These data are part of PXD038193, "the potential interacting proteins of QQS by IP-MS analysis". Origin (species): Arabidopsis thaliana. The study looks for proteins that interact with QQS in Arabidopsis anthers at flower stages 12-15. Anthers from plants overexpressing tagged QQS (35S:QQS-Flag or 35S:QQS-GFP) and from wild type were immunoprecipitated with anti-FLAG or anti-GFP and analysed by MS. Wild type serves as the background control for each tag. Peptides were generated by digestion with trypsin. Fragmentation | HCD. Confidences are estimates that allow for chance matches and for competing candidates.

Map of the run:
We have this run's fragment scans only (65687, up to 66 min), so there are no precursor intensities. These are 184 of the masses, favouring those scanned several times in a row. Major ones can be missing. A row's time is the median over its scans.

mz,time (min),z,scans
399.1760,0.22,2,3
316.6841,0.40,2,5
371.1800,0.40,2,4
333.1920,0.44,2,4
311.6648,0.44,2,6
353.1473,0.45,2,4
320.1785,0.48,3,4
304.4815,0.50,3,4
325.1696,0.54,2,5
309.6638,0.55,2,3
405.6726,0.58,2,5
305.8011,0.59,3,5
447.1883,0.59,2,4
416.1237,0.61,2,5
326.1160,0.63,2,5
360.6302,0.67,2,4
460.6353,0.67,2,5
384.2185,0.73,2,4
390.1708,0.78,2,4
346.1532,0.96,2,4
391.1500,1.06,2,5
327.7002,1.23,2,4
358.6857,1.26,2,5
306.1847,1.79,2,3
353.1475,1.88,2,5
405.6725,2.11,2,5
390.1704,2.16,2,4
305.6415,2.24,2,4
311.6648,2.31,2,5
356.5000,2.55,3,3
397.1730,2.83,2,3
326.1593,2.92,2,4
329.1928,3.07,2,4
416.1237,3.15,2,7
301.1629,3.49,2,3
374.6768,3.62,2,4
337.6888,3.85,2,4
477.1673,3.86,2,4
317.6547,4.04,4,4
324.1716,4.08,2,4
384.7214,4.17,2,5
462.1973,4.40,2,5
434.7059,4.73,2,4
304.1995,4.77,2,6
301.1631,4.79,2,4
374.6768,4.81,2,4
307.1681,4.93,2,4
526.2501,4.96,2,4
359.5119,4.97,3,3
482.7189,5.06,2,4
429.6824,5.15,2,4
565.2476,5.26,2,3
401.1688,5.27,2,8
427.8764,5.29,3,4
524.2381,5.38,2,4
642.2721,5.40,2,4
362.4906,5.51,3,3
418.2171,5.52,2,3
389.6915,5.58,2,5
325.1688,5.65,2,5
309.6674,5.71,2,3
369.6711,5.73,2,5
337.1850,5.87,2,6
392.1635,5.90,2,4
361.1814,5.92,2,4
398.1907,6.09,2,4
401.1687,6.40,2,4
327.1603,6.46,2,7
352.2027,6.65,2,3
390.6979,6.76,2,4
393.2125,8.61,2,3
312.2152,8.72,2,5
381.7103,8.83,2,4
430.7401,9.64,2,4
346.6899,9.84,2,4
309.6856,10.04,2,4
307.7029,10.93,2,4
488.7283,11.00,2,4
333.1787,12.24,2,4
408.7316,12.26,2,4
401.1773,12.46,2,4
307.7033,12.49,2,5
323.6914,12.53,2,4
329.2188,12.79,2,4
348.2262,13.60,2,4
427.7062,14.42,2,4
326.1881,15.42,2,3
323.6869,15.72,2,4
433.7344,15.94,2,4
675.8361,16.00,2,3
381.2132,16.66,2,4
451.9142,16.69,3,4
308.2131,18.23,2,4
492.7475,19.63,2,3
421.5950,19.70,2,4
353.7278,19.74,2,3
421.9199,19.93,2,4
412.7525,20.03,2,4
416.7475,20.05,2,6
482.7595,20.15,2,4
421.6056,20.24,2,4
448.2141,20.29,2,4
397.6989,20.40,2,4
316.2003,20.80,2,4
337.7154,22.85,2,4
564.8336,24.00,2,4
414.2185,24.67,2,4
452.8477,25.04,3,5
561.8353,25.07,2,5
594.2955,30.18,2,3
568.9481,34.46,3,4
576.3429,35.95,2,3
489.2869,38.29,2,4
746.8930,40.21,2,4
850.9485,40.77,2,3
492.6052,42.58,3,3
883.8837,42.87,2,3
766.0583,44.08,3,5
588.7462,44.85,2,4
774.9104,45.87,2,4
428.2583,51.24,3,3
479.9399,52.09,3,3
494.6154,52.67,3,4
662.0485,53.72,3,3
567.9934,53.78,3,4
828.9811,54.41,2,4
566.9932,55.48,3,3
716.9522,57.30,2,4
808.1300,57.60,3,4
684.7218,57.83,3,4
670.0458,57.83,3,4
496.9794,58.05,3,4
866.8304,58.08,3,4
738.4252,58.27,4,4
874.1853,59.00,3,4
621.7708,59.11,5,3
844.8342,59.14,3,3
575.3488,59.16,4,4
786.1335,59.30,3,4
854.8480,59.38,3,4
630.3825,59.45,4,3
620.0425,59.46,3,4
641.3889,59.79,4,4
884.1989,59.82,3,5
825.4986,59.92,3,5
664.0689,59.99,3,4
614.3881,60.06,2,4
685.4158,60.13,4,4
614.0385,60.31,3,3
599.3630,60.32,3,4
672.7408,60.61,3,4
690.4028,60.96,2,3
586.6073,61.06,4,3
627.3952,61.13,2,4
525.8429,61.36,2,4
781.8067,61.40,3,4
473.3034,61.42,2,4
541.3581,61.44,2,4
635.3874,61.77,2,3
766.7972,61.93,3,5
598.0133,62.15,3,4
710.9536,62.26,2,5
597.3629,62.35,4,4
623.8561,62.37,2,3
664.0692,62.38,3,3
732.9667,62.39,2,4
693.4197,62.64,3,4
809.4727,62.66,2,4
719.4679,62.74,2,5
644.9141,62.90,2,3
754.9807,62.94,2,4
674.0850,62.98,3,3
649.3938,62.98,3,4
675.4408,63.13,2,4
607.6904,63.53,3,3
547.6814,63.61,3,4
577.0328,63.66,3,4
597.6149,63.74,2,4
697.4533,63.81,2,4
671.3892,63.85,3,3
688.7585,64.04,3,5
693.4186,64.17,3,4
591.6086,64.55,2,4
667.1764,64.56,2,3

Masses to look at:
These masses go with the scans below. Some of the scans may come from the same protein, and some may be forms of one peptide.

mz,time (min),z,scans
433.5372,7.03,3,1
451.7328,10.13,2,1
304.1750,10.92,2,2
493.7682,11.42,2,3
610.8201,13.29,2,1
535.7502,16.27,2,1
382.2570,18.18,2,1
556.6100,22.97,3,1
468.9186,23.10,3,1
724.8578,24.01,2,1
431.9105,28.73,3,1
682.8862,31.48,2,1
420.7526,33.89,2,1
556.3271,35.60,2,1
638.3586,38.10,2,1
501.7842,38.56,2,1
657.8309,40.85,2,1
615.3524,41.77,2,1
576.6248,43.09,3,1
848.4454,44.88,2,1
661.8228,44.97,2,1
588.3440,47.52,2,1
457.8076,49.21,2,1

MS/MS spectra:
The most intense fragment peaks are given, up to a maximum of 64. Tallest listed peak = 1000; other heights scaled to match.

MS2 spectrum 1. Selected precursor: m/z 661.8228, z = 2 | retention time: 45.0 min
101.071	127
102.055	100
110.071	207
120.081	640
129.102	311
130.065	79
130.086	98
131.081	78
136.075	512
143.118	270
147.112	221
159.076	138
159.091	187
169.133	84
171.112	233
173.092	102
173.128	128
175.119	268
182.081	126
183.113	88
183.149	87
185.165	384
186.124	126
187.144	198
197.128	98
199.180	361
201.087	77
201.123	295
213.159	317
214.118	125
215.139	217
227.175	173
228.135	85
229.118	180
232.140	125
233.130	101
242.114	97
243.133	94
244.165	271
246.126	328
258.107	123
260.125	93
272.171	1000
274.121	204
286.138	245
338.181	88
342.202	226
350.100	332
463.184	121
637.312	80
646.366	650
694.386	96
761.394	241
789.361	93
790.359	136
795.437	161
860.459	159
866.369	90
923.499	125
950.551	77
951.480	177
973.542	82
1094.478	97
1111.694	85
Marked peaks: [(646.366, "y6"), (120.081, "F immonium"), (350.100, "b3"), (175.119, "y1"), (761.394, "y7"), (860.459, "y8"), (232.140, "y2"), (463.184, "b4"), (228.135, "internal GIG"), (973.542, "y9")]
Proposed peptide: SDM(ox)LVDPFGIGR
Reliability: almost certain
From: Palmitoyl-acyl carrier protein thioesterase, chloroplastic (FATB, Q9SJE2)

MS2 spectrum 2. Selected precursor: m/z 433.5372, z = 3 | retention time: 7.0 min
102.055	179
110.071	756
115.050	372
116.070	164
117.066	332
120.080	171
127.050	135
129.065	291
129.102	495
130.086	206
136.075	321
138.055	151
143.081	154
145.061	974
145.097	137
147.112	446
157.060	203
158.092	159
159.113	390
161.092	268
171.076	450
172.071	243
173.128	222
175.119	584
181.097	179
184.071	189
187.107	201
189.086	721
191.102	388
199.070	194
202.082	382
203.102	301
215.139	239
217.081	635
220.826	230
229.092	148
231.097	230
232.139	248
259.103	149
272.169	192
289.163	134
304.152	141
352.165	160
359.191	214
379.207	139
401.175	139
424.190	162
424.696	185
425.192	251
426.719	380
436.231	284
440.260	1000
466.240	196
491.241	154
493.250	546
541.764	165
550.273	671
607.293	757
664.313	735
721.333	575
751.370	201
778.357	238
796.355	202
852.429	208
Marked peaks: [(440.260, "y4"), (110.071, "H immonium"), (189.086, "a2"), (217.081, "b2"), (175.119, "y1"), (426.719, "y8++"), (852.429, "y8"), (199.070, "b2-H2O"), (272.169, "y2"), (102.055, "E immonium"), (541.764, "y10++"), (158.092, "y1-NH3"), (491.241, "y9++"), (289.163, "y5++")]
Proposed peptide: TDTETSSHPAPR
Reliability: almost certain
From: Palmitoyl-acyl carrier protein thioesterase, chloroplastic (FATB, Q9SJE2)

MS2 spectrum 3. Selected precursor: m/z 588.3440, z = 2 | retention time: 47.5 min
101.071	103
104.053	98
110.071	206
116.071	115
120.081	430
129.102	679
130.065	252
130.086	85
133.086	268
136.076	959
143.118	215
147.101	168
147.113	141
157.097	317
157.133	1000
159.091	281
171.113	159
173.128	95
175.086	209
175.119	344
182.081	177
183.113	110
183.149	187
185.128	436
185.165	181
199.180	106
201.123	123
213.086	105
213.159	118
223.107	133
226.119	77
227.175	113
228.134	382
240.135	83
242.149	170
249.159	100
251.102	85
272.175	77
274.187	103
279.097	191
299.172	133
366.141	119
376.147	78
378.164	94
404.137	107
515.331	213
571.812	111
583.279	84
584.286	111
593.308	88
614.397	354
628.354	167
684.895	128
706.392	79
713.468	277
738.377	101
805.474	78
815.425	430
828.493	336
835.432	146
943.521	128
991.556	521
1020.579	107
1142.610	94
Marked peaks: [(157.133, "a2"), (136.076, "Y immonium"), (991.556, "y8"), (185.128, "b2"), (614.397, "y5"), (175.119, "y1"), (828.493, "y7"), (713.468, "y6"), (515.331, "y4"), (101.071, "Q immonium"), (274.187, "y2"), (378.164, "internal YDV")]
Proposed peptide: AIYDVVQLVR
Reliability: almost certain
From: ATP-dependent Clp protease proteolytic subunit 4, chloroplastic (CLPP4, Q94B60)

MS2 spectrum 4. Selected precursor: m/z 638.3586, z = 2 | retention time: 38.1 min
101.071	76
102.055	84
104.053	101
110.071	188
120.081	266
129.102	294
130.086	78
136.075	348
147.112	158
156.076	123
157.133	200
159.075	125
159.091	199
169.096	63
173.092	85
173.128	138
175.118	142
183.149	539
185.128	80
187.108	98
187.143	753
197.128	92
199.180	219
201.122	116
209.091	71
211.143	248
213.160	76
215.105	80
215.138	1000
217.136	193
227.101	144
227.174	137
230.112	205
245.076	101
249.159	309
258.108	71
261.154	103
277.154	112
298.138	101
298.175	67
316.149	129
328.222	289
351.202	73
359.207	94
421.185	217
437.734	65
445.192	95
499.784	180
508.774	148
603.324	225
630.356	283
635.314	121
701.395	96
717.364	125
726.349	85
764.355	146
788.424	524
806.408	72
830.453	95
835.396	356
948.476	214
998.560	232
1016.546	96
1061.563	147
Marked peaks: [(215.138, "b2"), (187.143, "a2"), (835.396, "y7"), (129.102, "y1-H2O"), (328.222, "b3"), (421.185, "y3"), (948.476, "y8"), (147.112, "y1"), (1061.563, "y9"), (764.355, "y6"), (635.314, "y5"), (261.154, "y2"), (197.128, "b2-H2O"), (102.055, "E immonium"), (130.086, "y1-NH3")]
Proposed peptide: TLLLAETIC(cam)NK
Reliability: highly likely
From: Putative ion channel POLLUX-like 1 (At5g02940, Q8VZM7)

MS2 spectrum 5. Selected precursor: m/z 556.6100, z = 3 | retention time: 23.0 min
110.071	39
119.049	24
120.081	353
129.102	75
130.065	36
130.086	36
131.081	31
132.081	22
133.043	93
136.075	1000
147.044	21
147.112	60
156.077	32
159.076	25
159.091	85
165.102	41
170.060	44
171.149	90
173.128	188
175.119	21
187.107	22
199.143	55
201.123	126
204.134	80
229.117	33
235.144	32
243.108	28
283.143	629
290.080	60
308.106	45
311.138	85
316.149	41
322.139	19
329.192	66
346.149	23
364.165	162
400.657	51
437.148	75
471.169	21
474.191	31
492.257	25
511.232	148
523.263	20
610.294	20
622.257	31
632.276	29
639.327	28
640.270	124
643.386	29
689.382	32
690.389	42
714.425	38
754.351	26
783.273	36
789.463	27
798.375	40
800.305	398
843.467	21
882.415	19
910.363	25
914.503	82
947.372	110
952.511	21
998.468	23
Marked peaks: [(159.091, "W immonium"), (129.102, "y1-H2O"), (147.112, "y1"), (110.071, "H immonium"), (130.086, "y1-NH3"), (952.511, "y8")]
Proposed peptide: WSDLDVNQHVNNVK
Reliability: about even
From: Palmitoyl-acyl carrier protein thioesterase, chloroplastic (FATB, Q9SJE2), if the peptide is right
Probable co-eluting peptide: YFC(cam)EFC(cam)GK (2+), giving y2 204.134, b2 311.138, y3 364.165, b3 471.169, y4 511.232, y6 800.305, y7 947.372

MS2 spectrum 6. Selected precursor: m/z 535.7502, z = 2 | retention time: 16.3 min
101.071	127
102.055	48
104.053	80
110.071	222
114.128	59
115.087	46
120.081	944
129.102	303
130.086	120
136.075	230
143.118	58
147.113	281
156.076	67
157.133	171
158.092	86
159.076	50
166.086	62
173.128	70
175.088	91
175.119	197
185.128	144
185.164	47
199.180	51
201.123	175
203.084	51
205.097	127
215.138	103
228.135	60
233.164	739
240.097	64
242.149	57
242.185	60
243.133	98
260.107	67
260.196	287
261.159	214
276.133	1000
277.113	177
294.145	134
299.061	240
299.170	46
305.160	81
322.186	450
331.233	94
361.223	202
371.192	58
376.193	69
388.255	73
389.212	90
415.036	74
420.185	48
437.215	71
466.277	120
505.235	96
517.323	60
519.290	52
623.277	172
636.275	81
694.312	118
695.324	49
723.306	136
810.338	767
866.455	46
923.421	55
Marked peaks: [(120.081, "F immonium"), (810.338, "y7"), (233.164, "a2"), (261.159, "b2"), (175.119, "y1"), (723.306, "y6"), (505.235, "y4"), (158.092, "y1-NH3"), (636.275, "y5"), (104.053, "M immonium"), (376.193, "y3"), (923.421, "y8"), (102.055, "E immonium")]
Proposed peptide: FLSSMESNR
Reliability: almost certain
From: Protein CROWDED NUCLEI 1 (CRWN1, F4HRT5)

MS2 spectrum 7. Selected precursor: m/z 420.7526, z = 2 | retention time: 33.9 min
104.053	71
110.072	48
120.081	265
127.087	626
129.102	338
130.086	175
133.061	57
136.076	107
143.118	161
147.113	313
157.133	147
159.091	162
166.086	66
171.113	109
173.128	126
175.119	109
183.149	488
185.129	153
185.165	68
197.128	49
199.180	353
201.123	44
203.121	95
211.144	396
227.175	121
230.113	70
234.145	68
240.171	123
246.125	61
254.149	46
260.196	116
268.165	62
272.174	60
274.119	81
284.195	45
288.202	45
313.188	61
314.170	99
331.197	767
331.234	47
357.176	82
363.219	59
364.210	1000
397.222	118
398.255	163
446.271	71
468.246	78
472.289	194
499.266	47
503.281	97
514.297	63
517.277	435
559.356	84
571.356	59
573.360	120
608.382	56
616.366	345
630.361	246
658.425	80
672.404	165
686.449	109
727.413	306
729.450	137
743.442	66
Marked peaks: [(364.210, "y6++"), (331.197, "y3"), (183.149, "a2"), (517.277, "y4"), (211.144, "b2"), (129.102, "y1-H2O"), (147.113, "y1"), (727.413, "y6"), (630.361, "y5"), (130.086, "y1-NH3"), (159.091, "W immonium"), (397.222, "internal PLW"), (314.170, "y3-NH3"), (234.145, "y2"), (313.188, "y3-H2O"), (499.266, "y4-H2O")]
Proposed peptide: LPLWPSK
Reliability: almost certain
From: Probable fructokinase-4 (At3g59480, Q9M1B9)

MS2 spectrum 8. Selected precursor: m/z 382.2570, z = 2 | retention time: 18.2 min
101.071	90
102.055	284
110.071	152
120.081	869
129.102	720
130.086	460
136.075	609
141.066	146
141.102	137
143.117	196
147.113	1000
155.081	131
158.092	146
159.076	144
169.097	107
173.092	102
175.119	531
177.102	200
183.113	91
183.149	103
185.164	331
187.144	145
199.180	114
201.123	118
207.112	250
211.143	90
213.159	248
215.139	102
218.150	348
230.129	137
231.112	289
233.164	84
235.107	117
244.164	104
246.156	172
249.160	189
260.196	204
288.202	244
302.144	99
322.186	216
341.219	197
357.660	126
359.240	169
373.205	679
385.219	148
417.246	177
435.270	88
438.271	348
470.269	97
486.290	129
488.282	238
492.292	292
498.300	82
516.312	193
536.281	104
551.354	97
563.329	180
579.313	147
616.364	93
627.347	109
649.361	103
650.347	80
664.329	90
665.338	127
Marked peaks: [(147.113, "y1"), (129.102, "y1-H2O"), (130.086, "y1-NH3"), (438.271, "y4"), (185.164, "a2"), (213.159, "b2"), (341.219, "y3"), (244.164, "y2"), (551.354, "y5")]
Proposed peptide: IVIPPPK
Reliability: more likely than not
From: Proline-rich protein 4 (PRP4, Q9T0I5), if the peptide is right

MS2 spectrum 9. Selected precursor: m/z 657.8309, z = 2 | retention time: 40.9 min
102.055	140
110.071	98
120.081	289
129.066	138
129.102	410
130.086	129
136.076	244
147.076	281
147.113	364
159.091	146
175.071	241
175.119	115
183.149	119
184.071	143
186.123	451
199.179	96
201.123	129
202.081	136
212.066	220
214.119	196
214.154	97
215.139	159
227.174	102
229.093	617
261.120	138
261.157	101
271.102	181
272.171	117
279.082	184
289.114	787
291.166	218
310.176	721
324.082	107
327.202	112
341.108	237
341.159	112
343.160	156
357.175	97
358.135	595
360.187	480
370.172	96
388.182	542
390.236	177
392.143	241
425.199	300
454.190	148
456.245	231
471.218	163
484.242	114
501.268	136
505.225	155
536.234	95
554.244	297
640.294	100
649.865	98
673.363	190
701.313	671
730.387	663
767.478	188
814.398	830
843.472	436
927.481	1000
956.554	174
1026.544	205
Marked peaks: [(927.481, "y7"), (814.398, "y6"), (289.114, "b3"), (310.176, "y2"), (701.313, "y5"), (388.182, "b4"), (360.187, "a4"), (186.123, "internal NV-CO"), (129.102, "y1-H2O"), (147.113, "y1"), (425.199, "y3"), (554.244, "y4"), (120.081, "F immonium"), (147.076, "a2"), (136.076, "Y immonium"), (175.071, "b2"), (392.143, "internal FED"), (1026.544, "y8"), (214.119, "internal NV"), (271.102, "b3-H2O"), (505.225, "internal LFED"), (184.071, "internal SN-H2O"), (102.055, "E immonium"), (261.120, "a3"), (202.081, "internal SN"), (501.268, "b5"), (130.086, "y1-NH3"), (484.242, "b5-NH3"), (327.202, "internal NVL"), (227.174, "internal LL"), (261.157, "internal LF"), (370.172, "b4-H2O"), (199.179, "internal LL-CO"), (536.234, "y4-H2O")]
Proposed peptide: SSNVLLFEDYK
Reliability: almost certain
From: PTI1-like tyrosine-protein kinase 1 (PTI11, Q8H1G6)

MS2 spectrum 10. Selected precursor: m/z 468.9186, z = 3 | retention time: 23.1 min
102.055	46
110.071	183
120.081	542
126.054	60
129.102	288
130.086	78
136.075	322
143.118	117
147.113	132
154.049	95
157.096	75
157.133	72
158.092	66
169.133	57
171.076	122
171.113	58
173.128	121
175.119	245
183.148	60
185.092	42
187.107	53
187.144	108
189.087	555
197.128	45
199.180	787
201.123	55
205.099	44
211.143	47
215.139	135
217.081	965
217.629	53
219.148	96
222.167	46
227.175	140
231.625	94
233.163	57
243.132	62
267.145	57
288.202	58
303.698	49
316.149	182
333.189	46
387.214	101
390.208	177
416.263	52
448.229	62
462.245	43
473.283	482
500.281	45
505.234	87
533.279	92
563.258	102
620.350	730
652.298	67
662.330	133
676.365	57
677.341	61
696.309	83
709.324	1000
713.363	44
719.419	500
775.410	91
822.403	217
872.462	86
Marked peaks: [(175.119, "y1"), (110.071, "H immonium"), (662.330, "y5"), (563.258, "y4"), (231.625, "b4++"), (533.279, "b5"), (775.410, "y6"), (872.462, "y7"), (158.092, "y1-NH3"), (448.229, "y3"), (288.202, "y2"), (267.145, "b5++"), (169.133, "a2"), (197.128, "b2"), (462.245, "b4")]
Proposed peptide: PVQHAPLVDC(cam)IR
Reliability: highly likely
From: hypothetical protein (AT9943_LOCUS3133, A0A7G2E0N8)

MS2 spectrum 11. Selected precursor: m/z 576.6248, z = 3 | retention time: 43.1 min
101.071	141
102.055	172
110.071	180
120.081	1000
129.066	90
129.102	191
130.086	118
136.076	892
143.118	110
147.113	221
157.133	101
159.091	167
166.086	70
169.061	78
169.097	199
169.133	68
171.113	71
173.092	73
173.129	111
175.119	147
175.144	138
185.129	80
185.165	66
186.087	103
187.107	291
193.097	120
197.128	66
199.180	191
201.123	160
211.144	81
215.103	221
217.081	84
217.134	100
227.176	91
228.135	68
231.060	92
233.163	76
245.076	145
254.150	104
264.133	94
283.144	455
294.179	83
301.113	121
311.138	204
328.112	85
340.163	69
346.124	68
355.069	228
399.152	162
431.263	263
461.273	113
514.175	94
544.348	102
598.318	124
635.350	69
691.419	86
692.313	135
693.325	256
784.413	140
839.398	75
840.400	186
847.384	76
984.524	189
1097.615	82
Marked peaks: [(187.107, "a2"), (215.103, "b2"), (147.113, "y1"), (129.102, "y1-H2O"), (984.524, "y8"), (110.071, "H immonium"), (102.055, "E immonium"), (159.091, "W immonium"), (784.413, "y6"), (130.086, "y1-NH3"), (461.273, "y4"), (1097.615, "y9"), (635.350, "y11++")]
Proposed peptide: VDDETALSLWHSNLK
Reliability: almost certain
From: Probable fructokinase-4 (At3g59480, Q9M1B9)

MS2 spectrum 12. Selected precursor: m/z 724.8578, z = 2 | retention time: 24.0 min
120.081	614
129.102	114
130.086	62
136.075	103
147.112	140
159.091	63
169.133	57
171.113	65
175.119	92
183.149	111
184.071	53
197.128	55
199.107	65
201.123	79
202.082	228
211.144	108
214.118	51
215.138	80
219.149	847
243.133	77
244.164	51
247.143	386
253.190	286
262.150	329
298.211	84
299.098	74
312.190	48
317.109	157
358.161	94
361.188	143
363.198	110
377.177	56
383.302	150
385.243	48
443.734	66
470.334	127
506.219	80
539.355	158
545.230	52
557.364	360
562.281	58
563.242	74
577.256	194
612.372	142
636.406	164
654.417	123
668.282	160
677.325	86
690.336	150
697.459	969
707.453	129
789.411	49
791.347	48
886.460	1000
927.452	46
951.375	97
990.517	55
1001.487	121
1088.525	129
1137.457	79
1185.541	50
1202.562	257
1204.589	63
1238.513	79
Marked peaks: [(886.460, "y8"), (219.149, "a2"), (120.081, "F immonium"), (247.143, "b2"), (262.150, "y2"), (1202.562, "y11"), (202.082, "internal NS"), (577.256, "y5"), (317.109, "internal NSD"), (690.336, "y6"), (361.188, "b3"), (1088.525, "y10"), (1001.487, "y9"), (175.119, "y1"), (506.219, "y4"), (299.098, "internal NSD-H2O"), (563.242, "b5"), (443.734, "y8++"), (169.133, "internal PV-CO"), (377.177, "y3"), (197.128, "internal PV"), (184.071, "internal NS-H2O"), (545.230, "b5-H2O"), (214.118, "internal VN"), (1185.541, "y11-NH3"), (789.411, "y7")]
Proposed peptide: FVNSDPVLAEDSR
Reliability: almost certain
From: Palmitoyl-acyl carrier protein thioesterase, chloroplastic (FATB, Q9SJE2)

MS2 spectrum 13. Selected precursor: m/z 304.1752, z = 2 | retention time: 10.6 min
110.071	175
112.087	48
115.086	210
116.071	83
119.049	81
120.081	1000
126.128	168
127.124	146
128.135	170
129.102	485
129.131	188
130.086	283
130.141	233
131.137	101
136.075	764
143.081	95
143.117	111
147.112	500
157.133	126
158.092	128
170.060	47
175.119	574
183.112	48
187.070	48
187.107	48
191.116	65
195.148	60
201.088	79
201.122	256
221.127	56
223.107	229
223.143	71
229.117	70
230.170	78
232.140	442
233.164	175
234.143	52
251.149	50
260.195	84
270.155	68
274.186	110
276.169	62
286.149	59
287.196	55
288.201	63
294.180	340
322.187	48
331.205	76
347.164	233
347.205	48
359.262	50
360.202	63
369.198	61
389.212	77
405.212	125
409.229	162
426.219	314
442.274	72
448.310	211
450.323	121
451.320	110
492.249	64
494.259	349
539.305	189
Marked peaks: nothing assigned
Proposed peptide: unknown

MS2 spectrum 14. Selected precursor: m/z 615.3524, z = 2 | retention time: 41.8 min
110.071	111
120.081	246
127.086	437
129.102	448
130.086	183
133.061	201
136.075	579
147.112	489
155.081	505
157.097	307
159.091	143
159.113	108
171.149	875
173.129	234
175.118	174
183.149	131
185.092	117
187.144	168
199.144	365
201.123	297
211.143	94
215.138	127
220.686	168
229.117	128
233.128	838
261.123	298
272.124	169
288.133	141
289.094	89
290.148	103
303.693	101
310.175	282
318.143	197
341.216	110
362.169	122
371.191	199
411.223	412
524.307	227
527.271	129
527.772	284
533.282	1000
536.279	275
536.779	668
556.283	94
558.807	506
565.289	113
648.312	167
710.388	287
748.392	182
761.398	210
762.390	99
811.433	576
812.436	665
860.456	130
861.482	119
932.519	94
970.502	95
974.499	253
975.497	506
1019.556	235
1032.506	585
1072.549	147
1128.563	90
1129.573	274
Marked peaks: [(812.436, "b8"), (558.807, "y11++"), (147.112, "y1"), (129.102, "y1-H2O"), (1019.556, "y10"), (130.086, "y1-NH3"), (748.392, "y7"), (183.149, "a2"), (861.482, "y8"), (970.502, "b10"), (932.519, "y9"), (211.143, "b2")]
Proposed peptide: IPSALC(cam)GITGLK
Reliability: almost certain
From: Fatty acid amide hydrolase (FAAH, Q7XJJ7)
Probable co-eluting peptide: VGPYTWITYK (2+), giving b2 157.097, y2 310.175, y3 411.223, y4 524.307, y5 710.388, y6 811.433, y7 974.499, y9 1128.563

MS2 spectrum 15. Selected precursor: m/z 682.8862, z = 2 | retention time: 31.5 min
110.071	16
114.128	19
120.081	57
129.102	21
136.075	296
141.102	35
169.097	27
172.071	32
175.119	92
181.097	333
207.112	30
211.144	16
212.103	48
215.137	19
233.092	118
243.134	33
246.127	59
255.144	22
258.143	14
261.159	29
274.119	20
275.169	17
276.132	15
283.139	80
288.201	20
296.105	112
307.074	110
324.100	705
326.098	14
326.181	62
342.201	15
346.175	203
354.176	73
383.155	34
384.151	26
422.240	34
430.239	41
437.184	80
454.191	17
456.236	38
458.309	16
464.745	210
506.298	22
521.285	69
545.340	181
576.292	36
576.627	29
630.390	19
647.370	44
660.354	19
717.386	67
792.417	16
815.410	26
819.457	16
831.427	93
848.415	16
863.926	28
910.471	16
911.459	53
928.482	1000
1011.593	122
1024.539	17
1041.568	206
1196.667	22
Marked peaks: [(1011.593, "y10"), (175.119, "y1"), (283.139, "b4"), (354.176, "b5"), (326.181, "a5"), (647.370, "y14++"), (141.102, "a2"), (169.097, "b2"), (506.298, "y10++"), (255.144, "a4"), (1196.667, "y13"), (630.390, "y6")]
Proposed peptide: APGGAPANVAIAISR
Reliability: highly likely
From: Probable fructokinase-4 (At3g59480, Q9M1B9)

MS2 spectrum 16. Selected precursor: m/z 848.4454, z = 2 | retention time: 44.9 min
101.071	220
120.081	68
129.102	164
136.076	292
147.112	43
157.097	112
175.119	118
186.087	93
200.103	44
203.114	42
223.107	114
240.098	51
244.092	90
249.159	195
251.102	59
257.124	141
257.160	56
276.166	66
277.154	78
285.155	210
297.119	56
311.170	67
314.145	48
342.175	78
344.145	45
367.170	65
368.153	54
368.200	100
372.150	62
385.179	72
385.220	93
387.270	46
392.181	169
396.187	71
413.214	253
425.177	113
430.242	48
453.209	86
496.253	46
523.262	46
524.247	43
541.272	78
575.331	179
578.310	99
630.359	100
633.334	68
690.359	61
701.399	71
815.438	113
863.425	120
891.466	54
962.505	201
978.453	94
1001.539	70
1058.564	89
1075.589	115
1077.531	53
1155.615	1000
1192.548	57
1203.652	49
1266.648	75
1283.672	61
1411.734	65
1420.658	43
Marked peaks: [(1155.615, "y10"), (413.214, "b5"), (101.071, "Q immonium"), (285.155, "b3"), (575.331, "y4"), (129.102, "a2"), (257.124, "internal QGA"), (175.119, "y1"), (157.097, "b2"), (578.310, "y10++"), (186.087, "internal QG"), (385.220, "a5"), (1058.564, "y9"), (541.272, "b6"), (342.175, "b4"), (1266.648, "y11-NH3"), (385.179, "internal QGAQ"), (396.187, "b5-NH3"), (1001.539, "y8"), (633.334, "y11-H2O++"), (276.166, "y2"), (1411.734, "y13"), (1283.672, "y11"), (690.359, "y5"), (257.160, "a3"), (523.262, "b6-H2O"), (200.103, "internal AQ"), (524.247, "b6-NH3")]
Proposed peptide: GVQGAQPGPTLDWITR
Reliability: more likely than not
Not ruled out: GVQGAQPGPTLDWLTR, less likely
From: PTI1-like tyrosine-protein kinase 1 (PTI11, Q8H1G6) (or a close relative)

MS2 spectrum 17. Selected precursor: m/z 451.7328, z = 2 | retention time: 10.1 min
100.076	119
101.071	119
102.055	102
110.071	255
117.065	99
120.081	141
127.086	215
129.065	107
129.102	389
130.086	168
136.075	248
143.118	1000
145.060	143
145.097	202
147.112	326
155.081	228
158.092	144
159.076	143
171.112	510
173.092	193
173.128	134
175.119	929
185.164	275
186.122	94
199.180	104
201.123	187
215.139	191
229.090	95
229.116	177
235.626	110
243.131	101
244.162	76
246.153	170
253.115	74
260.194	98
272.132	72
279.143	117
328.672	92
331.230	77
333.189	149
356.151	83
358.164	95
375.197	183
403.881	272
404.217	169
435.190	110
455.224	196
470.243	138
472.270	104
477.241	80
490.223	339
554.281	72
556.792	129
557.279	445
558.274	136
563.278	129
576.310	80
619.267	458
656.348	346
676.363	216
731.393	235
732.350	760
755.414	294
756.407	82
Marked peaks: [(143.118, "a2"), (175.119, "y1"), (732.350, "y6"), (171.112, "b2"), (619.267, "y5"), (490.223, "y4"), (375.197, "y3"), (246.153, "y2"), (158.092, "y1-NH3"), (102.055, "E immonium"), (358.164, "y6-NH3++")]
Proposed peptide: AVLEDEAR
Reliability: almost certain
From: Probable fructokinase-4 (At3g59480, Q9M1B9)
Probable co-eluting peptide: SGPGSNVVVSHASR (3+), giving b2 145.060, y3 333.189, y4 470.243, y5 557.279, y6 656.348, y7 755.414

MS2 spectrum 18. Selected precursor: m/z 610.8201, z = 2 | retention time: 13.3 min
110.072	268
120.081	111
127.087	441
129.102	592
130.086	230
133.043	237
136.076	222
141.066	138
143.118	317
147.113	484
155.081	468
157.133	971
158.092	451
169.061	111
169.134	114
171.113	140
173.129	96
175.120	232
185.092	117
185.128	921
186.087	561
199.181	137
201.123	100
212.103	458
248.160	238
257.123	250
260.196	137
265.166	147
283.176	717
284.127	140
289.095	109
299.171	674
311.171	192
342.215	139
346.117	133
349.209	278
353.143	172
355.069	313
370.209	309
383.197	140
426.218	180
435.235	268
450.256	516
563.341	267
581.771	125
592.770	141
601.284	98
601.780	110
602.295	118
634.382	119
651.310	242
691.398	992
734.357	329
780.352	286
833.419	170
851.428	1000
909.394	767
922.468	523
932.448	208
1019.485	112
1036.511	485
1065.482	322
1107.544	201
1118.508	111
Marked peaks: [(851.428, "y8"), (691.398, "y7"), (157.133, "a2"), (185.128, "b2"), (299.171, "b3"), (129.102, "y1-H2O"), (186.087, "internal AN"), (922.468, "y9"), (450.256, "y4"), (1036.511, "y10"), (147.113, "y1"), (158.092, "internal AN-CO"), (370.209, "b4"), (349.209, "y3"), (563.341, "y5"), (257.123, "internal ANA"), (248.160, "y2"), (133.043, "C(cam) immonium"), (130.086, "y1-NH3"), (1107.544, "y11"), (426.218, "y8++"), (833.419, "y8-H2O"), (342.215, "a4"), (346.117, "internal NAC(cam)"), (634.382, "y6"), (1019.485, "y10-NH3"), (289.095, "internal AC(cam)G")]
Proposed peptide: LANAC(cam)GAITTTK
Reliability: highly likely
Not ruled out: IANAC(cam)GAITTTK, less likely
From: Probable fructokinase-4 (At3g59480, Q9M1B9) (or a close relative)

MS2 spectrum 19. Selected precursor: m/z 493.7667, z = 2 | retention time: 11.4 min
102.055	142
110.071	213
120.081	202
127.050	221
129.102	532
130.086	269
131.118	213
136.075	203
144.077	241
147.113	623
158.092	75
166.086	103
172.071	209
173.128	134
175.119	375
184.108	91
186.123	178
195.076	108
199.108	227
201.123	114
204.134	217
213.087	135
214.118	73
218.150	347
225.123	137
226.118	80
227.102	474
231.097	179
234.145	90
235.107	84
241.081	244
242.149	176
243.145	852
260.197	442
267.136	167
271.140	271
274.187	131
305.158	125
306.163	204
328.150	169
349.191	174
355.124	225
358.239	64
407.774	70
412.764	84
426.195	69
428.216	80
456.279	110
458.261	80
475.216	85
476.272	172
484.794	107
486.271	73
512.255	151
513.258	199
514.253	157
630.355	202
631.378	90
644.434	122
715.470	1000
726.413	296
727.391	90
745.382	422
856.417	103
Marked peaks: [(745.382, "y7"), (175.119, "y1"), (630.355, "y6"), (242.149, "b2"), (102.055, "E immonium"), (225.123, "b2-NH3"), (274.187, "y2"), (856.417, "y8-NH3"), (428.216, "y8-H2O++"), (158.092, "y1-NH3")]
Proposed peptide: LQDGAEVVR
Reliability: highly likely
From: Palmitoyl-acyl carrier protein thioesterase, chloroplastic (FATB, Q9SJE2)

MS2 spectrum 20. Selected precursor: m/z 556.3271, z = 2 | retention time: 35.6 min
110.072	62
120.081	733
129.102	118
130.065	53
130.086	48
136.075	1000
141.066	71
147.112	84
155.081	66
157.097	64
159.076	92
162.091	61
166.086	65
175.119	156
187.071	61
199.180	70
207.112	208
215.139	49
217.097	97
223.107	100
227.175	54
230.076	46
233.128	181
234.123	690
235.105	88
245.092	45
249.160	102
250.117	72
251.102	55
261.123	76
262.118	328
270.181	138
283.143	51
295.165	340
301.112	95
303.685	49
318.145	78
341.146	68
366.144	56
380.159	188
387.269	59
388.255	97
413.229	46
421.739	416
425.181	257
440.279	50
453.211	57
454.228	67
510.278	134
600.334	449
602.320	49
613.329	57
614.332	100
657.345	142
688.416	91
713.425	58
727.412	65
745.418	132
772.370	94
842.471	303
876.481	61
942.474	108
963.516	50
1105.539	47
Marked peaks: [(421.739, "y8++"), (842.471, "y8"), (175.119, "y1"), (270.181, "b3"), (745.418, "y7"), (129.102, "a2"), (727.412, "y7-H2O"), (157.097, "b2"), (387.269, "y3"), (413.229, "y8-NH3++")]
Proposed peptide: VGLPGSVDIVR
Reliability: almost certain
From: Palmitoyl-acyl carrier protein thioesterase, chloroplastic (FATB, Q9SJE2)

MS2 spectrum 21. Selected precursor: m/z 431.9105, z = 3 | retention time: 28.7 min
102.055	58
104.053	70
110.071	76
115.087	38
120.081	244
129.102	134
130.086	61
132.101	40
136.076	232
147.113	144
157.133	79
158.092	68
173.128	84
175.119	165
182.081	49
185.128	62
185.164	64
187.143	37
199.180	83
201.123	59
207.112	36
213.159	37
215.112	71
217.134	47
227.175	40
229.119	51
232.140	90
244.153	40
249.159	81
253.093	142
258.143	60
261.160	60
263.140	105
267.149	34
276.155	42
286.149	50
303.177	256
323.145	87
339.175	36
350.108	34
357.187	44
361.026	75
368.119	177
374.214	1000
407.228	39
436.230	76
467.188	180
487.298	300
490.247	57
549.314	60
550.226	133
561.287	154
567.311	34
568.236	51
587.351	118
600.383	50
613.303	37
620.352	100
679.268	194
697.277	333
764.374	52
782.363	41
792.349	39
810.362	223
Marked peaks: [(561.287, "y5"), (147.113, "y1"), (129.102, "y1-H2O"), (620.352, "b6"), (323.145, "b3"), (110.071, "H immonium"), (436.230, "b4"), (158.092, "a2"), (130.086, "y1-NH3"), (258.143, "y2-H2O"), (549.314, "b5"), (102.055, "E immonium"), (490.247, "y4"), (276.155, "y2")]
Proposed peptide: NAHLIAIADVEK
Reliability: highly likely
From: Protein CROWDED NUCLEI 1 (CRWN1, F4HRT5)
Probable co-eluting peptide: DHDVTELIAAGR (3+), giving y1 175.119, y2 232.140, b2 253.093, y3 303.177, b3 368.119, y4 374.214, b4 467.188, y5 487.298, b5 568.236, y6 600.383, b6 697.277, b7 810.362

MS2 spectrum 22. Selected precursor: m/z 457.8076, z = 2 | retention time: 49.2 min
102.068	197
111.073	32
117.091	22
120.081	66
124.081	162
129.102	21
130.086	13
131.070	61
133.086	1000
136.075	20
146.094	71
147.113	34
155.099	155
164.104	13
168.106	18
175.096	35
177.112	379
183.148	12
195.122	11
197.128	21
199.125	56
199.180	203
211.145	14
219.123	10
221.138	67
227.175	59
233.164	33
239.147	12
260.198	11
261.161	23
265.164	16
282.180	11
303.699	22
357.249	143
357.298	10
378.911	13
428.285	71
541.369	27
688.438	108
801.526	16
Marked peaks: [(199.180, "a2"), (357.249, "y3"), (688.438, "y6"), (428.285, "y4"), (120.081, "F immonium"), (227.175, "b2"), (147.113, "y1"), (541.369, "y5"), (129.102, "y1-H2O"), (801.526, "y7"), (130.086, "y1-NH3"), (282.180, "internal IAP"), (260.198, "y2")]
Proposed peptide: LLFIAPLK
Reliability: almost certain
From: Putative ion channel POLLUX-like 1 (At5g02940, Q8VZM7)

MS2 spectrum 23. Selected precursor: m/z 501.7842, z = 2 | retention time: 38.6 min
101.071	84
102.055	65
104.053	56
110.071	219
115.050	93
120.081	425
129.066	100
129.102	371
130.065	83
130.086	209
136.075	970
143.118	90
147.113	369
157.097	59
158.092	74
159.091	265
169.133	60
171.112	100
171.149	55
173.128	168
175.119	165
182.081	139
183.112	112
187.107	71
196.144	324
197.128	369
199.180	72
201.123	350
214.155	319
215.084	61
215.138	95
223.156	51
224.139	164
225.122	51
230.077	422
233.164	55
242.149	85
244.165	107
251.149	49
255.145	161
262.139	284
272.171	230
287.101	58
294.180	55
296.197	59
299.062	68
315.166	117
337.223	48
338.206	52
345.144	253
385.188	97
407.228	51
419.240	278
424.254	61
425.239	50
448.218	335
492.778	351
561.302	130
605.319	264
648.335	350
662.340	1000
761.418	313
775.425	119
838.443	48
Marked peaks: [(129.102, "y1-H2O"), (147.113, "y1"), (492.778, "parent-H2O++"), (648.335, "y5"), (448.218, "y3"), (214.155, "a2"), (761.418, "y6"), (262.139, "y2"), (159.091, "W immonium"), (130.086, "y1-NH3"), (224.139, "b2-H2O"), (561.302, "y4"), (242.149, "b2"), (101.071, "a1"), (424.254, "b4-H2O"), (338.206, "b3-NH3"), (225.122, "b2-NH3"), (425.239, "b4-NH3"), (337.223, "b3-H2O"), (838.443, "b7-H2O")]
Proposed peptide: QILSIWDK
Reliability: almost certain
From: Probable fructokinase-4 (At3g59480, Q9M1B9)
Probable co-eluting peptide: GGDLGWFPR (2+), giving b2 115.050, y1 175.119, b3 230.077, y2 272.171, y3 419.240, y4 605.319, y5 662.340, y6 775.425

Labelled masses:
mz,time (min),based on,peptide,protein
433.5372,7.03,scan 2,TDTETSSHPAPR,FATB
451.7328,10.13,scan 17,AVLEDEAR,At3g59480
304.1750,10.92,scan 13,unknown,-
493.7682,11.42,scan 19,LQDGAEVVR,FATB
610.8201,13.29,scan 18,LANAC(cam)GAITTTK,At3g59480 (or a close relative)
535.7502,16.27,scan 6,FLSSMESNR,CRWN1
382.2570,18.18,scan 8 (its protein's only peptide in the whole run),IVIPPPK (uncertain),"PRP4, if the peptide is right (rests on one peptide)"
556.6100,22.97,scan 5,WSDLDVNQHVNNVK (uncertain),"FATB, if the peptide is right"
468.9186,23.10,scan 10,PVQHAPLVDC(cam)IR,hypothetical protein (A0A7G2E0N8)
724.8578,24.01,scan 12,FVNSDPVLAEDSR,FATB
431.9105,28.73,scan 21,NAHLIAIADVEK,CRWN1
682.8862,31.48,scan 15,APGGAPANVAIAISR,At3g59480
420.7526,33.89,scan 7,LPLWPSK,At3g59480
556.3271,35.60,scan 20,VGLPGSVDIVR,FATB
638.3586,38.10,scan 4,TLLLAETIC(cam)NK,At5g02940
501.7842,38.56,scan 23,QILSIWDK,At3g59480
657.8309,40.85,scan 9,SSNVLLFEDYK,PTI11
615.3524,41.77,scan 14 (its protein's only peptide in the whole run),IPSALC(cam)GITGLK,FAAH (rests on one peptide)
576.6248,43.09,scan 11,VDDETALSLWHSNLK,At3g59480
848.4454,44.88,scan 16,GVQGAQPGPTLDWITR (I or L uncertain),PTI11 (or a close relative)
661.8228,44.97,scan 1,SDM(ox)LVDPFGIGR,FATB
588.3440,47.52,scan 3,AIYDVVQLVR,CLPP4
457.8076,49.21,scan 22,LLFIAPLK,At5g02940

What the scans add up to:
- Scans 1, 2, 12, 19 and 20: 5 peptides of Palmitoyl-acyl carrier protein thioesterase, chloroplastic (FATB, Q9SJE2). These scans cover residues 61-83, 120-131, 276-288 and 386-394 of its 412 residues. Scan 5 may belong here too.
- Scans 4 and 22: 2 peptides of Putative ion channel POLLUX-like 1 (At5g02940, Q8VZM7). These scans cover residues 488-495 and 665-675 of its 813 residues.
- Scans 6 and 21: 2 peptides of Protein CROWDED NUCLEI 1 (CRWN1, F4HRT5). These scans cover residues 103-114 and 721-729 of its 1132 residues.
- Scans 7, 11, 15, 17, 18 and 23: 6 peptides of Probable fructokinase-4 (At3g59480, Q9M1B9). These scans cover residues 39-53, 176-182, 188-195, 215-229, 281-288 and 295-306 of its 326 residues. 1 of the peptides could also come from a close relative.
- Scans 9 and 16: 2 peptides of PTI1-like tyrosine-protein kinase 1 (PTI11, Q8H1G6). These scans cover residues 159-174 and 203-213 of its 361 residues. 1 of the peptides could also come from a close relative.